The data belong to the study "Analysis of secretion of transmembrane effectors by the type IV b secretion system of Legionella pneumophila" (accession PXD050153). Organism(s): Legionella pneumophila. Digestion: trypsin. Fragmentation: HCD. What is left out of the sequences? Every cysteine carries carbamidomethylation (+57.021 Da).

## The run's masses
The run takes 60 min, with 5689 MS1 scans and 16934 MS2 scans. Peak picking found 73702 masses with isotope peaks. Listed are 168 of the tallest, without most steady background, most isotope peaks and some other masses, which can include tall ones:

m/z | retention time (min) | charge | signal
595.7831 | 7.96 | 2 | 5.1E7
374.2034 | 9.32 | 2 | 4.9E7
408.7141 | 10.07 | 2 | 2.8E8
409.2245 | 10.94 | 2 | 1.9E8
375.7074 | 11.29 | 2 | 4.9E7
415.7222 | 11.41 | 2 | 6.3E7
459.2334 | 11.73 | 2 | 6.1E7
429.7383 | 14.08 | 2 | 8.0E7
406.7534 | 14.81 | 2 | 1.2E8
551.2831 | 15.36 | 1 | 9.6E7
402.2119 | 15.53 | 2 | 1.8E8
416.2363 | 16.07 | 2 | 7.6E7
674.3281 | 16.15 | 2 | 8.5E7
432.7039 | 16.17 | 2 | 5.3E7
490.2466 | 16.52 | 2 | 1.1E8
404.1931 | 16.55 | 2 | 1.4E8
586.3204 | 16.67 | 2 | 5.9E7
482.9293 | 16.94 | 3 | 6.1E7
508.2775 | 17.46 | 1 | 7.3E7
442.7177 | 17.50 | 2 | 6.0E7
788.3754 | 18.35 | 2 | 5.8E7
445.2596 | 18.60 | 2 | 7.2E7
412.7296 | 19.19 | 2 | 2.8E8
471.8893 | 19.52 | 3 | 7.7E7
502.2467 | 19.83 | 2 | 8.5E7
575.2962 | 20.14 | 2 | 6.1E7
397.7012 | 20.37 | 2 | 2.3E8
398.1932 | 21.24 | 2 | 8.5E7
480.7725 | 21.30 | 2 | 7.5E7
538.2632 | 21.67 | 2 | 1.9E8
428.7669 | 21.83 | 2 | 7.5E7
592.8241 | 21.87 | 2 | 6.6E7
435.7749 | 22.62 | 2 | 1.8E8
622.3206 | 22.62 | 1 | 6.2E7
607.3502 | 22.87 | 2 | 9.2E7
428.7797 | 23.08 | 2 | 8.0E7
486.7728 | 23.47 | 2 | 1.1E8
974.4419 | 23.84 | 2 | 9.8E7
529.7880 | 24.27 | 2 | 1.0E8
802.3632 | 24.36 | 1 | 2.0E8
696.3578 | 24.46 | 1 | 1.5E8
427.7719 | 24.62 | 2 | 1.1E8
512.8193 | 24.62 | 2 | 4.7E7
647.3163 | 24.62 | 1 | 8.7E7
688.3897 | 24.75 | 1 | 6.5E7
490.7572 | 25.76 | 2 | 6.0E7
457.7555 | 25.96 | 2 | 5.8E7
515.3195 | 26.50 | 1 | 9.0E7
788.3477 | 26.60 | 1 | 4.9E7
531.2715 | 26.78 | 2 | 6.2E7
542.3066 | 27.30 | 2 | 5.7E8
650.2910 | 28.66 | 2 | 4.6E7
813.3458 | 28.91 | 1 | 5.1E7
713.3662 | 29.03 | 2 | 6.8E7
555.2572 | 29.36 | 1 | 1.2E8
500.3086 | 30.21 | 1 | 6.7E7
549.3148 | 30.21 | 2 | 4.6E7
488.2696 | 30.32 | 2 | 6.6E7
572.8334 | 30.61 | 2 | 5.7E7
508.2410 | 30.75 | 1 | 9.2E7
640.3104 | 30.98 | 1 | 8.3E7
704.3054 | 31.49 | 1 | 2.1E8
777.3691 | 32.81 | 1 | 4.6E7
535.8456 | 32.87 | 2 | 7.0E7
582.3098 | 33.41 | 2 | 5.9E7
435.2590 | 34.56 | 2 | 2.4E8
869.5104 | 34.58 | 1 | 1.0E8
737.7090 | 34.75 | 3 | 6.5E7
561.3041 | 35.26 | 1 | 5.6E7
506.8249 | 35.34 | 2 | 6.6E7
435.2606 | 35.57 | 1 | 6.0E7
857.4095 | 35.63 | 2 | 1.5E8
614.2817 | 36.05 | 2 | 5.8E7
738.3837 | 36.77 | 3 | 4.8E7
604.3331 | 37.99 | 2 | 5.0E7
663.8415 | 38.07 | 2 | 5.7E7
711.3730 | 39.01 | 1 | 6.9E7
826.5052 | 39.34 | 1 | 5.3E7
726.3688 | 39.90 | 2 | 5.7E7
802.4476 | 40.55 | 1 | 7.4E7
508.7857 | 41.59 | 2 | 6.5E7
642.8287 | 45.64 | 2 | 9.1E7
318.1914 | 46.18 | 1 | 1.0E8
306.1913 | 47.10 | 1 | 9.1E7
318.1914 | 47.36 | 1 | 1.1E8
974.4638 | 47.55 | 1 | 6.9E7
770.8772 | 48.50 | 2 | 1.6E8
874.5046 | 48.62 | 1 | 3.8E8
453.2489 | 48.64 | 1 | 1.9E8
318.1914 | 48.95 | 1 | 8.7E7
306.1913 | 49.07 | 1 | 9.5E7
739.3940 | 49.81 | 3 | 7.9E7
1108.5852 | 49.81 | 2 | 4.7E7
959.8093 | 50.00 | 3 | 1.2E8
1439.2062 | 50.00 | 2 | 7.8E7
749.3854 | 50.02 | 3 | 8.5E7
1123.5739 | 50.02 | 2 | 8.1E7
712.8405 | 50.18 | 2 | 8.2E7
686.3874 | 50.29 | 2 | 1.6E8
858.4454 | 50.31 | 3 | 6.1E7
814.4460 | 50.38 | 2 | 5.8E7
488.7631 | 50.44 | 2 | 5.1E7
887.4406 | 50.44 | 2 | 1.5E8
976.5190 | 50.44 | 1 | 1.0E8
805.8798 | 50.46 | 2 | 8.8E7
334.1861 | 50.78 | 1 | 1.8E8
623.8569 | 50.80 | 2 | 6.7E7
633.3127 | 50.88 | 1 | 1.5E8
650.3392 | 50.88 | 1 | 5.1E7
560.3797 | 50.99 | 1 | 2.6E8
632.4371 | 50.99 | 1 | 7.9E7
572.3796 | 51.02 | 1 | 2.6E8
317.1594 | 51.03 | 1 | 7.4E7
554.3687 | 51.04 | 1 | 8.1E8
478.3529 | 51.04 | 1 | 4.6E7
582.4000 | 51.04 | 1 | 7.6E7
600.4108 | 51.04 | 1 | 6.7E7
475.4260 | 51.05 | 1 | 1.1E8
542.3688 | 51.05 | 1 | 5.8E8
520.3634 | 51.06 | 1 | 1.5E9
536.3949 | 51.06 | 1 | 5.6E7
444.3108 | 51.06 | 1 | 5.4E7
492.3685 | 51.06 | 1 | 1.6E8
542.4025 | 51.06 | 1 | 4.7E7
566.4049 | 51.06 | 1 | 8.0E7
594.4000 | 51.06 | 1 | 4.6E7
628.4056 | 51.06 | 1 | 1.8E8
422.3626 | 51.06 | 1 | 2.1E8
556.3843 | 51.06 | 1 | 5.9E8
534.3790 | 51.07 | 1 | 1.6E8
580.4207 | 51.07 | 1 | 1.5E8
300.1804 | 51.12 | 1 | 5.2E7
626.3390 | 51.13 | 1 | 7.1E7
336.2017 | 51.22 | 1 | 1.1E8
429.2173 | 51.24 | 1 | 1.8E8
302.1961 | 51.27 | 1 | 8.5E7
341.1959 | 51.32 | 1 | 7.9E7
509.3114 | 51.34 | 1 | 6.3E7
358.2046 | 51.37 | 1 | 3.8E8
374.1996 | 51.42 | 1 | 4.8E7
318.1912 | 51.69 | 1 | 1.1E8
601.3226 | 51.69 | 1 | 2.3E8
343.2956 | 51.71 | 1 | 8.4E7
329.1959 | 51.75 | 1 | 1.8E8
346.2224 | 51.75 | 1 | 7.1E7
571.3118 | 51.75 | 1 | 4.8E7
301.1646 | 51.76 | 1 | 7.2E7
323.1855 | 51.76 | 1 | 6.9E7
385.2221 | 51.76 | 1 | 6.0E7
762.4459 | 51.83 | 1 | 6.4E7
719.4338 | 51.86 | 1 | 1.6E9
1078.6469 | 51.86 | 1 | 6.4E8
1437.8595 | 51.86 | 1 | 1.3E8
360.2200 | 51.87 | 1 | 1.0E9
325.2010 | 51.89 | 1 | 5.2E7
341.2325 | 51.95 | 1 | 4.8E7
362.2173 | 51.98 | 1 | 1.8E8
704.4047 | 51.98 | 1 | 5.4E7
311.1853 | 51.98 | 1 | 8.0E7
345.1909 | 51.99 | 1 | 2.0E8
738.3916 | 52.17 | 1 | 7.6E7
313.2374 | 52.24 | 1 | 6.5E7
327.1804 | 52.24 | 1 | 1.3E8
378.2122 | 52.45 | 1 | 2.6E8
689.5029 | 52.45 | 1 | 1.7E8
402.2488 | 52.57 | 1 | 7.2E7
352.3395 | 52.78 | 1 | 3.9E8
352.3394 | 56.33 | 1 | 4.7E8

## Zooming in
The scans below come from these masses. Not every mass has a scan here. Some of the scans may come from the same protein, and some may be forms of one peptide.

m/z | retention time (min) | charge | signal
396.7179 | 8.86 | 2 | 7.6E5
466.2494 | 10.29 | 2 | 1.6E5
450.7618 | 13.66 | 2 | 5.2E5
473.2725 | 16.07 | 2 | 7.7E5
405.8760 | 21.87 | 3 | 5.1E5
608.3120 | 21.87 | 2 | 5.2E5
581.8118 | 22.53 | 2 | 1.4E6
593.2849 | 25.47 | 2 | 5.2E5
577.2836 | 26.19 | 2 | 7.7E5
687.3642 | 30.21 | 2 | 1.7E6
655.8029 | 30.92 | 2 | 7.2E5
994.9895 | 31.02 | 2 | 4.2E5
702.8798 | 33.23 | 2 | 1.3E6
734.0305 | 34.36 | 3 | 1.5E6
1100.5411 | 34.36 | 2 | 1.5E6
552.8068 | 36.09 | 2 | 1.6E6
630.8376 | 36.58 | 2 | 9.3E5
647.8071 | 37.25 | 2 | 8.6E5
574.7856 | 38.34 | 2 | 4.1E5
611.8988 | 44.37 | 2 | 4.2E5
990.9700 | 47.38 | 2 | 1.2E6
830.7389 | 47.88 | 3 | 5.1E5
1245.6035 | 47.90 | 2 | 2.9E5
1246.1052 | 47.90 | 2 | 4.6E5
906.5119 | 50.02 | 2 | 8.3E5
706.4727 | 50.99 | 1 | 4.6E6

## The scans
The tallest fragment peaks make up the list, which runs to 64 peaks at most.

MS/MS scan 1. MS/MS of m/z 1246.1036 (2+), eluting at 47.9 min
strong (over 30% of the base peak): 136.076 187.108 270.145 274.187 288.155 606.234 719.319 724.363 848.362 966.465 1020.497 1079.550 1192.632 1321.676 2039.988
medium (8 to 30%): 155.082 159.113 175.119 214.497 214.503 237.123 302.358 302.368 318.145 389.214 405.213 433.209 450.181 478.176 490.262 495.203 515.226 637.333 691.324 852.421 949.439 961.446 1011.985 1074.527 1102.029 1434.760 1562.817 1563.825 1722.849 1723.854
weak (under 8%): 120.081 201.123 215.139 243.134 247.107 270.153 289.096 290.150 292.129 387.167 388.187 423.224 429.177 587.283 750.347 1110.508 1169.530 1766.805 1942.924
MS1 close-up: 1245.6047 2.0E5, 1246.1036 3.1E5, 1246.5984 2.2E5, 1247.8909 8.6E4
Matched peaks: 175.119 y(1); 274.187 y(2); 389.214 y(3); 490.262 y(4); 637.333 y(5); 724.363 y(6); 852.421 y(7); 966.465 y(8); 1079.550 y(9); 1192.632 y(10); 1321.676 y(11); 1434.760 y(12); 1562.817 y(13); 1722.849 y(14); 1942.924 y(16); 2039.988 y(17); 1020.497 y(17)++; 1102.029 y(18)++; 187.108 b(2); 288.155 b(3); 1169.530 b(10); 949.439 y(8)-NH3; 1011.985 y(17)-NH3++; 270.145 b(3)-H2O; 433.209 b(4)-H2O; 587.283 b(6)-H2O; 750.347 b(7)-H2O; 159.113 a(2); 155.082 int. PG; 201.123 int. VT; 215.139 int. IE-CO; 243.134 int. IE; 289.096 int. CQ; 318.145 int. YPG; 478.176 int. PGYC; 606.234 int. PGYCQ; 719.319 int. PGYCQI; 120.081 immonium F; 136.076 immonium Y; 1563.825 y(13) isotope; 1723.854 y(14) isotope
Interpretation: SVTYPGYCQIEIINQSFTDVR selected as M+1 [firm]
Source protein: VirK protein (C3928_04335, A0A0C9PG21)

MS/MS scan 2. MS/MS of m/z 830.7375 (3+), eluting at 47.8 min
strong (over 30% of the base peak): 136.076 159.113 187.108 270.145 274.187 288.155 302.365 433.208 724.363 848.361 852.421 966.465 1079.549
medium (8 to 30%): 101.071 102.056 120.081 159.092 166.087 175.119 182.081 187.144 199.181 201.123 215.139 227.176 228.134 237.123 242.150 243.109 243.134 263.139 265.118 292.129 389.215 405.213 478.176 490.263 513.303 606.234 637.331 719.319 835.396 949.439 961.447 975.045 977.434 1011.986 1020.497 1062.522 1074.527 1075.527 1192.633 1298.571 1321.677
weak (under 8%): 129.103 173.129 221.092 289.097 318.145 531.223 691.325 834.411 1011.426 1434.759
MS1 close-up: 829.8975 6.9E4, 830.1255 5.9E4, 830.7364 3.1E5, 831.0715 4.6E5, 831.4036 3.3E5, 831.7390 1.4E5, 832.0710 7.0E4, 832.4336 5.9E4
Matched peaks: 175.119 y(1); 274.187 y(2); 389.215 y(3); 490.263 y(4); 637.331 y(5); 724.363 y(6); 852.421 y(7); 966.465 y(8); 1079.549 y(9); 1192.633 y(10); 1321.677 y(11); 1434.759 y(12); 1020.497 y(17)++; 187.108 b(2); 288.155 b(3); 1298.571 b(11); 237.123 y(4)-NH3++; 834.411 y(7)-H2O; 835.396 y(7)-NH3; 949.439 y(8)-NH3; 1062.522 y(9)-NH3; 1011.986 y(17)-NH3++; 270.145 b(3)-H2O; 433.208 b(4)-H2O; 159.113 a(2); 173.129 int. VT-CO; 199.181 int. II-CO; 201.123 int. VT; 215.139 int. IE-CO; 221.092 int. GY; 227.176 int. II; 228.134 int. IN; 242.150 int. QI; 243.109 int. NQ; 243.134 int. IE; 265.118 int. TY; 289.097 int. CQ; 318.145 int. YPG; 478.176 int. PGYC; 531.223 int. CQIE; 606.234 int. PGYCQ; 719.319 int. PGYCQI; 101.071 immonium Q; 102.056 immonium E; 120.081 immonium F; 136.076 immonium Y
Interpretation: SVTYPGYCQIEIINQSFTDVR [firm]
Source protein: VirK protein (C3928_04335, A0A0C9PG21)

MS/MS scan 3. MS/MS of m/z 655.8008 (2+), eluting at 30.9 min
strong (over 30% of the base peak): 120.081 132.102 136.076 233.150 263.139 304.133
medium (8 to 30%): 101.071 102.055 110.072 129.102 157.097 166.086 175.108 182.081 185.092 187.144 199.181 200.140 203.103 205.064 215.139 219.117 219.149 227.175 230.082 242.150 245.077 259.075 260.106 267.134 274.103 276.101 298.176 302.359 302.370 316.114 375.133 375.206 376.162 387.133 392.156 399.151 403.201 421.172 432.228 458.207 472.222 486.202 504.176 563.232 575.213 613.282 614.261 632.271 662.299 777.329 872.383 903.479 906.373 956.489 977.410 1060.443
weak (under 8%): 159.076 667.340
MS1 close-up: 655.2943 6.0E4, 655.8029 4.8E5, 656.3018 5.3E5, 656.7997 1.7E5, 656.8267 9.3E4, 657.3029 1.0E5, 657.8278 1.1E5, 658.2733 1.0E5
Matched peaks: 132.102 y(1); 233.150 y(2); 157.097 b(2); 304.133 b(3); 403.201 b(4); 563.232 b(5); 662.299 b(6); 777.329 b(7); 906.373 b(8); 977.410 b(9); 215.139 y(2)-H2O; 1060.443 b(10)-H2O; 129.102 a(2); 375.206 a(4); 316.114 int. DEA; 375.133 int. CVD; 504.176 int. CVDE; 102.055 immonium E
Interpretation: VGM(ox)VCVDEATTL [firm]
Source protein: Large ribosomal subunit protein uL22 (rplV, Q5ZYN8)

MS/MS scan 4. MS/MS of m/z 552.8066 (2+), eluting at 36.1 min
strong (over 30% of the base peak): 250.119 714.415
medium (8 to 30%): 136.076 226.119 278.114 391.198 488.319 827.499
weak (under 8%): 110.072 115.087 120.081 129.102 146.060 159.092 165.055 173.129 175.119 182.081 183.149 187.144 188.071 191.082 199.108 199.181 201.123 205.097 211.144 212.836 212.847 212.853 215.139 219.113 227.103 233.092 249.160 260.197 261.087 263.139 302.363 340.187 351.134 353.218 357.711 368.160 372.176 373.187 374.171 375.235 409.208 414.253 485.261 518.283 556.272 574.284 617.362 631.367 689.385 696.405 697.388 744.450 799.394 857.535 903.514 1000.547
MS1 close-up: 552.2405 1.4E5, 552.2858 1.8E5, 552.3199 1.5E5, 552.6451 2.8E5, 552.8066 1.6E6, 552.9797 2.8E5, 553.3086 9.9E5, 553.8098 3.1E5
Matched peaks: 175.119 y(1); 375.235 y(3); 488.319 y(4); 617.362 y(5); 714.415 y(6); 357.711 y(6)++; 827.499 y(7); 414.253 y(7)++; 278.114 b(2); 391.198 b(3); 696.405 y(6)-H2O; 697.388 y(6)-NH3; 261.087 b(2)-NH3; 373.187 b(3)-H2O; 374.171 b(3)-NH3; 799.394 b(7)-H2O; 250.119 a(2); 173.129 int. LS-CO; 183.149 int. LP-CO; 199.108 int. PE-CO; 201.123 int. LS; 211.144 int. LP; 227.103 int. PE; 340.187 int. LPE; 136.076 immonium Y
Interpretation: NYLPELSLR [firm]
Source protein: Peptide MFS transporter (O6C86_09620, A0AAP3HDJ3)

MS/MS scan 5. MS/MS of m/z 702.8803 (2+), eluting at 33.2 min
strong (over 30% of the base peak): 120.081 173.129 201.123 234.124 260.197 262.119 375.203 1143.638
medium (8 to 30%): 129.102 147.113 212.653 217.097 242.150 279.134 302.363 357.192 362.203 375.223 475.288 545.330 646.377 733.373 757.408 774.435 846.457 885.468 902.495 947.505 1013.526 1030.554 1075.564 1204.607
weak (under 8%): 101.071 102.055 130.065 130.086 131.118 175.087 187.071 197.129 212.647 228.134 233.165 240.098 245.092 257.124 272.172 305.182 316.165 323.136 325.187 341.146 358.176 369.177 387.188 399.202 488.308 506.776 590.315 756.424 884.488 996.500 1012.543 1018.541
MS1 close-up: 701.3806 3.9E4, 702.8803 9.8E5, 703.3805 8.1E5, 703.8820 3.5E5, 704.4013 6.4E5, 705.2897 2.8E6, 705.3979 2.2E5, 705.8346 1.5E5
Matched peaks: 147.113 y(1); 260.197 y(2); 375.223 y(3); 488.308 y(4); 545.330 y(5); 646.377 y(6); 774.435 y(7); 902.495 y(8); 1030.554 y(9); 1143.638 y(10); 262.119 b(2); 375.203 b(3); 129.102 y(1)-H2O; 130.086 y(1)-NH3; 756.424 y(7)-H2O; 757.408 y(7)-NH3; 884.488 y(8)-H2O; 885.468 y(8)-NH3; 1012.543 y(9)-H2O; 1013.526 y(9)-NH3; 506.776 y(9)-H2O++; 245.092 b(2)-NH3; 357.192 b(3)-H2O; 358.176 b(3)-NH3; 234.124 a(2); 242.150 int. LQ; 257.124 int. QQ; 387.188 int. TGID; 101.071 immonium Q; 120.081 immonium F
Interpretation: NFLQQQTGIDLK [firm]
Source protein: D-alanyl-D-alanine carboxypeptidase (dacB, A0A128MI71)

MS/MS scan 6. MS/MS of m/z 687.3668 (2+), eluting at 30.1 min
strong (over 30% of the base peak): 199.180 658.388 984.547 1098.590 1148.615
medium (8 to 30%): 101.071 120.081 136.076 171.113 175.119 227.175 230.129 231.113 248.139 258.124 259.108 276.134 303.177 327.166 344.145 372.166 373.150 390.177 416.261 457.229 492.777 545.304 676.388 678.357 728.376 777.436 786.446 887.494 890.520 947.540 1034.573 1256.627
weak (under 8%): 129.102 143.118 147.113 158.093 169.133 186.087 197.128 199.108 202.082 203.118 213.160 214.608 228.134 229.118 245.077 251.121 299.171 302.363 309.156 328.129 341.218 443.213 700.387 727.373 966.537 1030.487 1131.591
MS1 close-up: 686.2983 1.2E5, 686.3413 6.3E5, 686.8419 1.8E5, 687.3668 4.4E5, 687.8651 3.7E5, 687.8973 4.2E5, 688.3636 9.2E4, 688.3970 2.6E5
Matched peaks: 175.119 y(1); 303.177 y(2); 416.261 y(3); 545.304 y(4); 658.388 y(5); 786.446 y(6); 887.494 y(7); 984.547 y(8); 492.777 y(8)++; 1098.590 y(9); 276.134 b(2); 390.177 b(3); 158.093 y(1)-NH3; 966.537 y(8)-H2O; 258.124 b(2)-H2O; 259.108 b(2)-NH3; 372.166 b(3)-H2O; 373.150 b(3)-NH3; 101.071 a(1); 248.139 a(2); 678.357 precursor-H2O++; 171.113 int. PT-CO; 199.108 int. PT; 309.156 int. PTQ-H2O; 327.166 int. PTQ; 120.081 immonium F
Interpretation: QFNPTQIELQR [firm]
Source protein: D-alanyl-D-alanine carboxypeptidase (dacB, A0A128MI71)

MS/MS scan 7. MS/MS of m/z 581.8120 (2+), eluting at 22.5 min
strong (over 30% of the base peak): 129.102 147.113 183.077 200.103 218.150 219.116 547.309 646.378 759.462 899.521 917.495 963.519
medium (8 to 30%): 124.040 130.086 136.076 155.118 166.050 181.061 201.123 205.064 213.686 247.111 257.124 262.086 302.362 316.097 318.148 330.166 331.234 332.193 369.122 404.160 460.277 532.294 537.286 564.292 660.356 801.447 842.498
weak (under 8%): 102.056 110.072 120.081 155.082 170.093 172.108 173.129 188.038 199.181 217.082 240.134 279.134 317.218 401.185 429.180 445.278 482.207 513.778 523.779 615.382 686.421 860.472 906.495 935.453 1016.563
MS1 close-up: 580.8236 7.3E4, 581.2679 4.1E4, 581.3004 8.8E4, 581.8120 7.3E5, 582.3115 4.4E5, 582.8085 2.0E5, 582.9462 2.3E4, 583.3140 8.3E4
Matched peaks: 147.113 y(1); 218.150 y(2); 331.234 y(3); 460.277 y(4); 547.309 y(5); 646.378 y(6); 759.462 y(7); 906.495 y(8); 963.519 y(9); 200.103 b(2); 257.124 b(3); 404.160 b(4); 129.102 y(1)-H2O; 130.086 y(1)-NH3; 201.123 y(2)-NH3; 842.498 y(8)-CH4SO; 899.521 y(9)-CH4SO; 537.286 y(10)-H2O++; 183.077 b(2)-NH3; 172.108 a(2); 205.064 int. GM(ox); 217.082 int. SE; 318.148 int. GM(ox)I; 330.166 int. SEL; 102.056 immonium E
Interpretation: AQGM(ox)IVSELAK [firm]
Source protein: D-alanyl-D-alanine carboxypeptidase (dacB, A0A128MI71)

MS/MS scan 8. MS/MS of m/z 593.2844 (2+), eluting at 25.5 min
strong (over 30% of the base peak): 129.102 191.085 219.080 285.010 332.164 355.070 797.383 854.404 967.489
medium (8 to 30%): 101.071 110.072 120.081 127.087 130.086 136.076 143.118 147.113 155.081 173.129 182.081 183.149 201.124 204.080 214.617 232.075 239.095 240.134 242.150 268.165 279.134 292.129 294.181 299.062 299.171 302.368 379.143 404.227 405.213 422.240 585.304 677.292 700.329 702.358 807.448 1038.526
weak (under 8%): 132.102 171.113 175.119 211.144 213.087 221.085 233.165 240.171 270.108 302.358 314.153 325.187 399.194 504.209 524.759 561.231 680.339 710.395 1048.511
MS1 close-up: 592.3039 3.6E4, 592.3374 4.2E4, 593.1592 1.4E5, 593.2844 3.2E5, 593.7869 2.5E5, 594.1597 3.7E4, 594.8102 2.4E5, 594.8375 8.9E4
Matched peaks: 147.113 y(1); 294.181 y(2); 422.240 y(3); 585.304 y(4); 700.329 y(5); 797.383 y(6); 399.194 y(6)++; 854.404 y(7); 967.489 y(8); 1038.526 y(9); 219.080 b(2); 332.164 b(3); 129.102 y(1)-H2O; 130.086 y(1)-NH3; 404.227 y(3)-H2O; 405.213 y(3)-NH3; 155.081 b(2)-CH4SO; 268.165 b(3)-CH4SO; 314.153 b(3)-H2O; 325.187 b(4)-CH4SO; 191.085 a(2); 143.118 int. LG-CO; 171.113 int. LG; 213.087 int. PD; 242.150 int. ALG; 270.108 int. GPD; 292.129 int. YQ; 504.209 int. PDYQ; 101.071 immonium Q; 120.081 immonium F; 136.076 immonium Y
Interpretation: M(ox)ALGPDYQFK [firm]
Source protein: D-alanyl-D-alanine carboxypeptidase (dacB, A0A128MI71)

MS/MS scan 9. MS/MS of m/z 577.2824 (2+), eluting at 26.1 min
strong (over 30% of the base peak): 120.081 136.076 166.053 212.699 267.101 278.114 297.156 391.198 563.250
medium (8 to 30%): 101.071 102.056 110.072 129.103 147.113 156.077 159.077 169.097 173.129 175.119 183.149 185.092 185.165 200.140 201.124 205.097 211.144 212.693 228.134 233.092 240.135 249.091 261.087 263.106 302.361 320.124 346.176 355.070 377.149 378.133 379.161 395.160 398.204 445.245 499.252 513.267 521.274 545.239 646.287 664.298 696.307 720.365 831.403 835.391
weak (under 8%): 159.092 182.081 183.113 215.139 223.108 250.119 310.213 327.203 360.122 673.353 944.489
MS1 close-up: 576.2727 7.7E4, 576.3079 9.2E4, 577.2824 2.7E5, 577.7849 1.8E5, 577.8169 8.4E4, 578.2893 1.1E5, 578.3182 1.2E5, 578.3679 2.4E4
Matched peaks: 166.053 y(1); 267.101 y(2); 395.160 y(3); 563.250 y(5); 664.298 y(6); 278.114 b(2); 391.198 b(3); 102.056 y(1)-CH4SO; 249.091 y(2)-H2O; 377.149 y(3)-H2O; 378.133 y(3)-NH3; 499.252 y(5)-CH4SO; 545.239 y(5)-H2O; 646.287 y(6)-H2O; 261.087 b(2)-NH3; 250.119 a(2); 169.097 int. PA; 173.129 int. VT-CO; 183.113 int. VT-H2O; 200.140 int. NL-CO; 201.124 int. VT; 228.134 int. NL; 297.156 int. PAQ; 327.203 int. NLV; 398.204 int. TPAQ; 101.071 immonium Q; 136.076 immonium Y
Interpretation: YNLVTPAQTM(ox) [firm]
Source protein: D-alanyl-D-alanine carboxypeptidase (dacB, A0A128MI71)

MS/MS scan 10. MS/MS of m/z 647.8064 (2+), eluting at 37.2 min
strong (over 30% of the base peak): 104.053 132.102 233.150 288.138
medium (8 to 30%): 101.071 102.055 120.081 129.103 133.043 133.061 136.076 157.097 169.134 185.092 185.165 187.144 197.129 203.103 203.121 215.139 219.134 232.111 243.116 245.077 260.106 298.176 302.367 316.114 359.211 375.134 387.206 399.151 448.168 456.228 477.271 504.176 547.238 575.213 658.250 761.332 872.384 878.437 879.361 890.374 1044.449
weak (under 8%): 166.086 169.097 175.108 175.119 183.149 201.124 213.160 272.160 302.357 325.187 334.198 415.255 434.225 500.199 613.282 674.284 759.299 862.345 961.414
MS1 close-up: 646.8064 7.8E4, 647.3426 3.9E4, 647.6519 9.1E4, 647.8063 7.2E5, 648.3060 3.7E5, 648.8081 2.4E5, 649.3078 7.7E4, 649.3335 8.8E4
Against scan 3, the neutral mass is about 15.99 Da lighter. The peaks in common include that scan's b(2), y(1) and y(2). Moved by the same mass: that scan's b(3) to 288.138, b(4) to 387.206, b(5) to 547.238, b(7) to 761.332, b(8) to 890.374.
Matched peaks: 132.102 y(1); 233.150 y(2); 334.198 y(3); 157.097 b(2); 288.138 b(3); 387.206 b(4); 547.238 b(5); 761.332 b(7); 890.374 b(8); 961.414 b(9); 215.139 y(2)-H2O; 1044.449 b(10)-H2O; 129.103 a(2); 359.211 a(4); 316.114 int. DEA; 375.134 int. CVD; 448.168 int. GMVC; 504.176 int. CVDE; 102.055 immonium E; 104.053 immonium M; 133.043 immonium C(cam)
Interpretation: VGMVCVDEATTL [firm]
Source protein: Large ribosomal subunit protein uL22 (rplV, Q5ZYN8)

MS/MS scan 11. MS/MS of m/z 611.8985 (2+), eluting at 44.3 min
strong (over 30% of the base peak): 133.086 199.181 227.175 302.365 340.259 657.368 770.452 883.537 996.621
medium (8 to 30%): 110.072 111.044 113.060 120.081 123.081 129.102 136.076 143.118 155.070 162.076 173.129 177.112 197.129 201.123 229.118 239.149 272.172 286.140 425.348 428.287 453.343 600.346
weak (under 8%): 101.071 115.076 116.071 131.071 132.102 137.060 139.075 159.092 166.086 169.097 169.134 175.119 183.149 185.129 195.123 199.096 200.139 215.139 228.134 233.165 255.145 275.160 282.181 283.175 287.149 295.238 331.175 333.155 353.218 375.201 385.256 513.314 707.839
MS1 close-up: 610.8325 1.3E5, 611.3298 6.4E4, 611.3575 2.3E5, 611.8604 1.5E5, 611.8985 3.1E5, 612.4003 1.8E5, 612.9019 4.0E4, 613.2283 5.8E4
Matched peaks: 175.119 y(1); 272.172 y(2); 385.256 y(3); 513.314 y(4); 600.346 y(5); 657.368 y(6); 770.452 y(7); 883.537 y(8); 996.621 y(9); 227.175 b(2); 340.259 b(3); 453.343 b(4); 255.145 y(2)-NH3; 199.181 a(2); 425.348 a(4); 101.071 immonium Q
Interpretation: LILLIGSQLPR [firm]
Source protein: Peptide MFS transporter (O6C86_09620, A0AAP3HDJ3)

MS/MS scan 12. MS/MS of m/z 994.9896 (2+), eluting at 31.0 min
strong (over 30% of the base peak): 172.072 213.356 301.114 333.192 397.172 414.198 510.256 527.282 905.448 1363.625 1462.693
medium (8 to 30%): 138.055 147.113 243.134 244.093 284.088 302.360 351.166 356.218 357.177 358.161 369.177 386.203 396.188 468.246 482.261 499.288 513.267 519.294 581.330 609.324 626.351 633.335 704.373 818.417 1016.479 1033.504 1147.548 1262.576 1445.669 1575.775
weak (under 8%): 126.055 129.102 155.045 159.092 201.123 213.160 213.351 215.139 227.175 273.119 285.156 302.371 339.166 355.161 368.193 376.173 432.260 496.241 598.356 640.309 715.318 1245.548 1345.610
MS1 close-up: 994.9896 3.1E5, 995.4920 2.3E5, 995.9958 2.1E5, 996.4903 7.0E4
Matched peaks: 147.113 y(1); 333.192 y(2); 432.260 y(3); 519.294 y(4); 633.335 y(5); 704.373 y(6); 818.417 y(7); 905.448 y(8); 1033.504 y(9); 1147.548 y(10); 1262.576 y(11); 1363.625 y(12); 1462.693 y(13); 1575.775 y(14); 172.072 b(2); 301.114 b(3); 414.198 b(4); 527.282 b(5); 626.351 b(6); 129.102 y(1)-H2O; 1016.479 y(9)-NH3; 1245.548 y(11)-NH3; 1345.610 y(12)-H2O; 1445.669 y(13)-NH3; 155.045 b(2)-NH3; 284.088 b(3)-NH3; 396.188 b(4)-H2O; 397.172 b(4)-NH3; 510.256 b(5)-NH3; 609.324 b(6)-NH3; 273.119 a(3); 386.203 a(4); 499.288 a(5); 598.356 a(6); 201.123 int. VT; 213.160 int. IV; 215.139 int. EL-CO; 227.175 int. LI; 243.134 int. EL; 244.093 int. NE; 339.166 int. NEL-H2O; 356.218 int. ELI; 357.177 int. NEL; 159.092 immonium W
Interpretation: GNELIVTDNQSNANSVWK [firm]
Source protein: D-alanyl-D-alanine carboxypeptidase (dacB, A0A128MI71)

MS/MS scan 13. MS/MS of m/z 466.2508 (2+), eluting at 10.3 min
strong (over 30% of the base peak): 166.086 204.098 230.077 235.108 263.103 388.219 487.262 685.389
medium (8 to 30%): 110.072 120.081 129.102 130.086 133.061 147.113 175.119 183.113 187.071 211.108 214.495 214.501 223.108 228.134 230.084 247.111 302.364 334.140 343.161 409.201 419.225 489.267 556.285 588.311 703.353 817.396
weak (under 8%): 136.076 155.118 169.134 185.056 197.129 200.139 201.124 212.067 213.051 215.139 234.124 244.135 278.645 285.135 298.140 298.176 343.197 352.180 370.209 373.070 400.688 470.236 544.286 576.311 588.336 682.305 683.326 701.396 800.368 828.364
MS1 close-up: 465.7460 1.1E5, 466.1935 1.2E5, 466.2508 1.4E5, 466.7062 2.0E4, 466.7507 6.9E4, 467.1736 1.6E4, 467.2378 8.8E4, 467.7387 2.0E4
Matched peaks: 147.113 y(1); 388.219 y(4); 489.267 y(5); 588.336 y(6); 685.389 y(7); 343.197 y(7)++; 247.111 b(2); 544.286 b(5); 129.102 y(1)-H2O; 130.086 y(1)-NH3; 370.209 y(4)-H2O; 183.113 b(2)-CH4SO
Interpretation: VM(ox)PVTPSGK [firm]
Source protein: D-alanyl-D-alanine carboxypeptidase (dacB, A0A128MI71)

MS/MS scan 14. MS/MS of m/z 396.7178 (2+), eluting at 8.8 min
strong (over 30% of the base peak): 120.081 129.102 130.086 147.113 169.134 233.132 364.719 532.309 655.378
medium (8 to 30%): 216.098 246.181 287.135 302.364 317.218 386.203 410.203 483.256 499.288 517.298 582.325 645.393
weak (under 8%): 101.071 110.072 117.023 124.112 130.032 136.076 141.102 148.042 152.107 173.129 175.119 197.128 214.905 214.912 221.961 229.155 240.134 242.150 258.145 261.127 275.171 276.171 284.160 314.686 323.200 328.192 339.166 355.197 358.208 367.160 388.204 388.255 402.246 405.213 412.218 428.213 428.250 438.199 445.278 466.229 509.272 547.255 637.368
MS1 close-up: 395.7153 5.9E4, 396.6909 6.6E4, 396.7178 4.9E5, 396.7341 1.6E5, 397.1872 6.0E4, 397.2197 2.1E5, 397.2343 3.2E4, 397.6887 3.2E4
Matched peaks: 147.113 y(1); 246.181 y(2); 317.218 y(3); 445.278 y(4); 532.309 y(5); 645.393 y(6); 323.200 y(6)++; 261.127 b(2); 547.255 b(5); 129.102 y(1)-H2O; 130.086 y(1)-NH3; 229.155 y(2)-NH3; 428.250 y(4)-NH3; 258.145 y(5)-NH3++; 314.686 y(6)-NH3++; 197.128 b(2)-CH4SO; 284.160 b(3)-CH4SO; 412.218 b(4)-CH4SO; 483.256 b(5)-CH4SO; 582.325 b(6)-CH4SO; 233.132 a(2); 364.719 precursor-CH4SO++; 388.204 precursor-NH3++; 287.135 int. SQA; 386.203 int. SQAV; 101.071 immonium Q
Interpretation: M(ox)ISQAVK [firm]
Source protein: a variant or close relative of Peptide MFS transporter (O6C86_09620, A0AAP3HDJ3)

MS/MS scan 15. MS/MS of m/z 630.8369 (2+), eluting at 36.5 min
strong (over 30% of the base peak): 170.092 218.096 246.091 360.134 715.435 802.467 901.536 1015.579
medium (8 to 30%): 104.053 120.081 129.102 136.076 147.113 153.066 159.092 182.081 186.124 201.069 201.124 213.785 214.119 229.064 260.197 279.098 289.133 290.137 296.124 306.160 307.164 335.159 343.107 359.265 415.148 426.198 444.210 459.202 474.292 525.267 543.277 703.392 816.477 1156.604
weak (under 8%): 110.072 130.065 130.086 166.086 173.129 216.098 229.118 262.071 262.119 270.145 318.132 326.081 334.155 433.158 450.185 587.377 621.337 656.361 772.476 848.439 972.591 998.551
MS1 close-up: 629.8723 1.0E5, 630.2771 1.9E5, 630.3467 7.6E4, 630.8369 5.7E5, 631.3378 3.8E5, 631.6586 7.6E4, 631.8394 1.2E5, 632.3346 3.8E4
Matched peaks: 147.113 y(1); 260.197 y(2); 359.265 y(3); 474.292 y(4); 587.377 y(5); 715.435 y(7); 802.467 y(8); 901.536 y(9); 1015.579 y(10); 246.091 b(2); 360.134 b(3); 459.202 b(4); 129.102 y(1)-H2O; 130.086 y(1)-NH3; 998.551 y(10)-NH3; 229.064 b(2)-NH3; 343.107 b(3)-NH3; 218.096 a(2); 186.124 int. NV-CO; 201.124 int. LD-CO; 214.119 int. NV; 216.098 int. SGA; 229.118 int. LD; 104.053 immonium M
Interpretation: NMNVSGALDVLK [firm]
Source protein: Large ribosomal subunit protein uL22 (rplV, Q5ZYN8)

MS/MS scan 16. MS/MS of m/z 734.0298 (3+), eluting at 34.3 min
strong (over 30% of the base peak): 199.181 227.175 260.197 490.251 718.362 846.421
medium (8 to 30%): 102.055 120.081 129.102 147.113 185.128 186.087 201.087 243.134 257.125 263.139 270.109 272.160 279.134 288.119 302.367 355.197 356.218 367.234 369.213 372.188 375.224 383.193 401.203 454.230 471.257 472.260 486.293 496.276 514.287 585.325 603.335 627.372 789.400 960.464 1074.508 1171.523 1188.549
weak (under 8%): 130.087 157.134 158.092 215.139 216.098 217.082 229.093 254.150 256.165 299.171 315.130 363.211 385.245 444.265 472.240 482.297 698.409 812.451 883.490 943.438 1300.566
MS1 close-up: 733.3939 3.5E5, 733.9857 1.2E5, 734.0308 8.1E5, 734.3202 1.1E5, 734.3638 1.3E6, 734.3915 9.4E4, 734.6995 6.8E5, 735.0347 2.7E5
Matched peaks: 147.113 y(1); 260.197 y(2); 375.224 y(3); 490.251 y(4); 603.335 y(5); 718.362 y(6); 789.400 y(7); 846.421 y(8); 960.464 y(9); 1074.508 y(10); 1188.549 y(11); 227.175 b(2); 356.218 b(3); 514.287 b(5); 627.372 b(6); 698.409 b(7); 812.451 b(8); 883.490 b(9); 129.102 y(1)-H2O; 130.087 y(1)-NH3; 472.240 y(4)-H2O; 585.325 y(5)-H2O; 943.438 y(9)-NH3; 1171.523 y(11)-NH3; 1300.566 y(12)-NH3; 496.276 b(5)-H2O; 199.181 a(2); 486.293 a(5); 157.134 int. AI-CO; 158.092 int. AN-CO; 185.128 int. AI; 186.087 int. AN; 201.087 int. AE; 215.139 int. LE-CO; 217.082 int. ES; 229.093 int. NN; 243.134 int. LE; 254.150 int. SAI-H2O; 256.165 int. AIA; 257.125 int. ANA; 270.109 int. ESA-H2O; 272.160 int. SAI; 288.119 int. ESA; 299.171 int. IAN; 315.130 int. NAE; 401.203 int. LESA; 102.055 immonium E
Interpretation: LLESAIANAENNNGADIDDLK [firm]
Source protein: Large ribosomal subunit protein uL22 (rplV, Q5ZYN8)

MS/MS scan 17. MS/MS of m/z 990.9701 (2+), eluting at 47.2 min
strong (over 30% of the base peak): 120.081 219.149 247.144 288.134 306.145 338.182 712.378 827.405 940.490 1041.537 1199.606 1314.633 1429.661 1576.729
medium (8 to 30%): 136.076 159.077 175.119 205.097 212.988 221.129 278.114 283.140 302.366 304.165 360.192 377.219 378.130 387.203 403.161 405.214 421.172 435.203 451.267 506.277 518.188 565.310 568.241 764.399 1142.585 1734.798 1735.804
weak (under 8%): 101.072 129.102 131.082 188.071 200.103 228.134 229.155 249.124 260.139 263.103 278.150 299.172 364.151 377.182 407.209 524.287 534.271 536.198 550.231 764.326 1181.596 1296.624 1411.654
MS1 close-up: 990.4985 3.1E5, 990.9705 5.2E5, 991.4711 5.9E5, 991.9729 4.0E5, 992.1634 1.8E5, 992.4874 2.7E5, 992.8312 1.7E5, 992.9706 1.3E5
Matched peaks: 175.119 y(1); 338.182 y(2); 451.267 y(3); 565.310 y(4); 712.378 y(5); 827.405 y(6); 940.490 y(7); 1041.537 y(8); 1142.585 y(9); 1199.606 y(10); 1314.633 y(11); 1429.661 y(12); 1576.729 y(13); 1734.798 y(15); 247.144 b(2); 304.165 b(3); 405.214 b(4); 1181.596 y(10)-H2O; 1296.624 y(11)-H2O; 1411.654 y(12)-H2O; 387.203 b(4)-H2O; 534.271 b(5)-H2O; 764.326 b(7)-H2O; 219.149 a(2); 377.219 a(4); 131.082 int. GT-CO; 159.077 int. GT; 205.097 int. FG; 221.129 int. TF-CO; 228.134 int. NI; 249.124 int. TF; 263.103 int. FD; 288.134 int. FGT-H2O; 306.145 int. FGT; 364.151 int. TFD; 378.130 int. FDD; 421.172 int. GTFD; 120.081 immonium F; 136.076 immonium Y; 1735.804 y(15) isotope
Interpretation: VFGTFDDGTTIDFNIYR [firm]
Source protein: VirK protein (C3928_04335, A0A0C9PG21)

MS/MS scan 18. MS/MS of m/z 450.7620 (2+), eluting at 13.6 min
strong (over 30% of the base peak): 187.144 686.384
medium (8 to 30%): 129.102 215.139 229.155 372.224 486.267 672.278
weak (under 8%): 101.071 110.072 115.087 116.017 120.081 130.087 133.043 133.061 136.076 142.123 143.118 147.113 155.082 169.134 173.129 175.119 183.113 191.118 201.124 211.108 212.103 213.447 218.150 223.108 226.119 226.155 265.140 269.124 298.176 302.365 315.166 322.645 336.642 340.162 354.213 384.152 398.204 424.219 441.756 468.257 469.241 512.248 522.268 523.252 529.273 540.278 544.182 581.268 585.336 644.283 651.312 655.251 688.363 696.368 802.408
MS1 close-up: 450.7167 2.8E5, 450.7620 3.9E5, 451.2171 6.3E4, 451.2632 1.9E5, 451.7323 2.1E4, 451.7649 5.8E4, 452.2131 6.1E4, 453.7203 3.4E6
Matched peaks: 147.113 y(1); 218.150 y(2); 372.224 y(4); 486.267 y(5); 585.336 y(6); 686.384 y(7); 215.139 b(2); 129.102 y(1)-H2O; 130.087 y(1)-NH3; 201.124 y(2)-NH3; 354.213 y(4)-H2O; 469.241 y(5)-NH3; 298.176 b(3)-H2O; 187.144 a(2); 441.756 precursor-H2O++; 155.082 int. PG; 212.103 int. NP; 226.119 int. PGA; 269.124 int. NPG; 315.166 int. TVN; 340.162 int. NPGA
Interpretation: TITVNPGAK [firm]
Source protein: D-alanyl-D-alanine carboxypeptidase (dacB, A0A128MI71)

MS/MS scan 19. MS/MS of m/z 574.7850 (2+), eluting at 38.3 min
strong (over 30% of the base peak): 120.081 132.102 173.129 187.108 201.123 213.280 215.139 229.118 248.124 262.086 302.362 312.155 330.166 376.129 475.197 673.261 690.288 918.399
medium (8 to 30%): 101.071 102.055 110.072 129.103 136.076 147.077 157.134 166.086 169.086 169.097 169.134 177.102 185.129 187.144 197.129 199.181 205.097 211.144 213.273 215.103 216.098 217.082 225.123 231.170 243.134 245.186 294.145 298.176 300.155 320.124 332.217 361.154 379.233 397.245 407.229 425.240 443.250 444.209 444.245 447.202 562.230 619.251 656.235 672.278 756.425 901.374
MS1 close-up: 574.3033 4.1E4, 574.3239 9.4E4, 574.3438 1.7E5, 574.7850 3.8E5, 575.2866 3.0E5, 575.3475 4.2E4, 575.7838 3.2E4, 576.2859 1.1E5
Matched peaks: 132.102 y(1); 231.170 y(2); 262.086 b(2); 376.129 b(3); 475.197 b(4); 562.230 b(5); 619.251 b(6); 690.288 b(7); 918.399 b(9); 672.278 b(7)-H2O; 673.261 b(7)-NH3; 901.374 b(9)-NH3; 447.202 a(4); 216.098 int. SGA; 300.155 int. ALD; 361.154 int. M(ox)NV
Interpretation: NM(ox)NVSGALDVL [firm]
Source protein: Large ribosomal subunit protein uL22 (rplV, Q5ZYN8)

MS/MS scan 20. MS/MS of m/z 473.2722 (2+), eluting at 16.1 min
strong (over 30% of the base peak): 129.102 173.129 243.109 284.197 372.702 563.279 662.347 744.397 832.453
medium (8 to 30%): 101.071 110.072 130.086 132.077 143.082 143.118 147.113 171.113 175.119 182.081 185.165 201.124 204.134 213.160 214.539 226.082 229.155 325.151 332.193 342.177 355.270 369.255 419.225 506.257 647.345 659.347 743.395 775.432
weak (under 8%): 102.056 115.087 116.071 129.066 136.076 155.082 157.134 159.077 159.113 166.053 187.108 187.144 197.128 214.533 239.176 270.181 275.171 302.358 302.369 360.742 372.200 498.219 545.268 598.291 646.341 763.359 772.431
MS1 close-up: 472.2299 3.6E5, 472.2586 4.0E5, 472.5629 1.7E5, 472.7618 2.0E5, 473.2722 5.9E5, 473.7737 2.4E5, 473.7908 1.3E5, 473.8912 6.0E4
Matched peaks: 147.113 y(1); 204.134 y(2); 275.171 y(3); 332.193 y(4); 419.225 y(5); 506.257 y(6); 563.279 y(7); 662.347 y(8); 775.432 y(9); 832.453 y(10); 171.113 b(2); 284.197 b(3); 129.102 y(1)-H2O; 130.086 y(1)-NH3; 187.108 y(2)-NH3; 545.268 y(7)-H2O; 143.118 a(2); 270.181 int. GIV
Interpretation: IGIVGSSGAGK [firm]
Source protein: ABC transporter ATP-binding protein (JBJ86_14755, A0AAN5T210)

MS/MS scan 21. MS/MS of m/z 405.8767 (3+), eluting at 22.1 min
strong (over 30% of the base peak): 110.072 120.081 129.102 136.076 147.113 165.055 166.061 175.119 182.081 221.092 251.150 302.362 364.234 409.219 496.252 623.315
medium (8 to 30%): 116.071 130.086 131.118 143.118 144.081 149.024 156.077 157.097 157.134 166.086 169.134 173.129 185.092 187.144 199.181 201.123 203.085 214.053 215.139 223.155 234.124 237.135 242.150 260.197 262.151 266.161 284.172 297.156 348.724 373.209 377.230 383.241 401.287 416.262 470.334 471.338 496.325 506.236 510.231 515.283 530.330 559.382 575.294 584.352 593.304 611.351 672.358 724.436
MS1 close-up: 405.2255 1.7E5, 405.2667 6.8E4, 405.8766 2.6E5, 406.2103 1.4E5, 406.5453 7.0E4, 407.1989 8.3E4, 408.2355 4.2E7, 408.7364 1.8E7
Matched peaks: 175.119 y(1); 262.151 y(2); 409.219 y(3); 496.252 y(4); 593.304 y(5); 297.156 y(5)++; 251.150 b(2); 364.234 b(3); 623.315 b(6); 575.294 y(5)-H2O; 223.155 a(2); 110.072 immonium H; 120.081 immonium F
Interpretation: LHLSGDPSFSR [firm]
Source protein: D-alanyl-D-alanine carboxypeptidase (dacB, A0A128MI71)

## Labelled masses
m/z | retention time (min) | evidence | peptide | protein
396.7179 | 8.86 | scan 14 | M(ox)ISQAVK | a variant or close relative of Peptide MFS transporter (A0AAP3HDJ3)
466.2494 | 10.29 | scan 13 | VM(ox)PVTPSGK | dacB
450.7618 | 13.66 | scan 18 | TITVNPGAK | dacB
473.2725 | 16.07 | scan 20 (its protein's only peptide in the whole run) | IGIVGSSGAGK | ABC transporter ATP-binding protein (A0AAN5T210) (rests on one peptide)
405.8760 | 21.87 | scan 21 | LHLSGDPSFSR | dacB
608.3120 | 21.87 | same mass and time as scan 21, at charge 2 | LHLSGDPSFSR | dacB
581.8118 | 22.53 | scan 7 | AQGM(ox)IVSELAK | dacB
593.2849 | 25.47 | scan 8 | M(ox)ALGPDYQFK | dacB
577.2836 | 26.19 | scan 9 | YNLVTPAQTM(ox) | dacB
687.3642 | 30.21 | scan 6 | QFNPTQIELQR | dacB
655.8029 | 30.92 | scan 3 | VGM(ox)VCVDEATTL | rplV
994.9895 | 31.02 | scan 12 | GNELIVTDNQSNANSVWK | dacB
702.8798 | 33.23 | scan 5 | NFLQQQTGIDLK | dacB
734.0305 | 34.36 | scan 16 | LLESAIANAENNNGADIDDLK | rplV
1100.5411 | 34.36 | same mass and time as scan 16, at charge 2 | LLESAIANAENNNGADIDDLK | rplV
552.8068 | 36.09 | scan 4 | NYLPELSLR | Peptide MFS transporter (A0AAP3HDJ3)
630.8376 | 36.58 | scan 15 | NMNVSGALDVLK | rplV
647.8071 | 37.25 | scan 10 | VGMVCVDEATTL | rplV
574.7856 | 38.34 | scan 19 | NM(ox)NVSGALDVL | rplV
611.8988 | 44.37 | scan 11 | LILLIGSQLPR | Peptide MFS transporter (A0AAP3HDJ3)
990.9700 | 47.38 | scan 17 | VFGTFDDGTTIDFNIYR | VirK protein (A0A0C9PG21)
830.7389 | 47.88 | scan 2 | SVTYPGYCQIEIINQSFTDVR | VirK protein (A0A0C9PG21)
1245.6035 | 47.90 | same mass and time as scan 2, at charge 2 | SVTYPGYCQIEIINQSFTDVR | VirK protein (A0A0C9PG21)
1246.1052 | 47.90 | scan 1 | SVTYPGYCQIEIINQSFTDVR selected as M+1 | VirK protein (A0A0C9PG21)
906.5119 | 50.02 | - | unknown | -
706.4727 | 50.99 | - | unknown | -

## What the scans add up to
- Scans 1, 2 and 17: 2 peptides of VirK protein (C3928_04335, A0A0C9PG21). These scans cover residues 40-77 of its 134 residues.
- Scans 3, 10, 15, 16 and 19: 4 peptides of Large ribosomal subunit protein uL22 (rplV, Q5ZYN8). These scans cover residues 27-38 and 51-83 of its 112 residues.
- Scans 4, 11 and 14: 3 peptides of Peptide MFS transporter (O6C86_09620, A0AAP3HDJ3) or of its close relatives.
- Scans 5, 6, 7, 8, 9, 12, 13, 18 and 21: 9 peptides of D-alanyl-D-alanine carboxypeptidase (dacB, A0A128MI71). These scans cover residues 78-87, 108-118, 180-188, 257-267, 339-350, 363-372, 490-500, 528-545 and 564-572 of its 597 residues.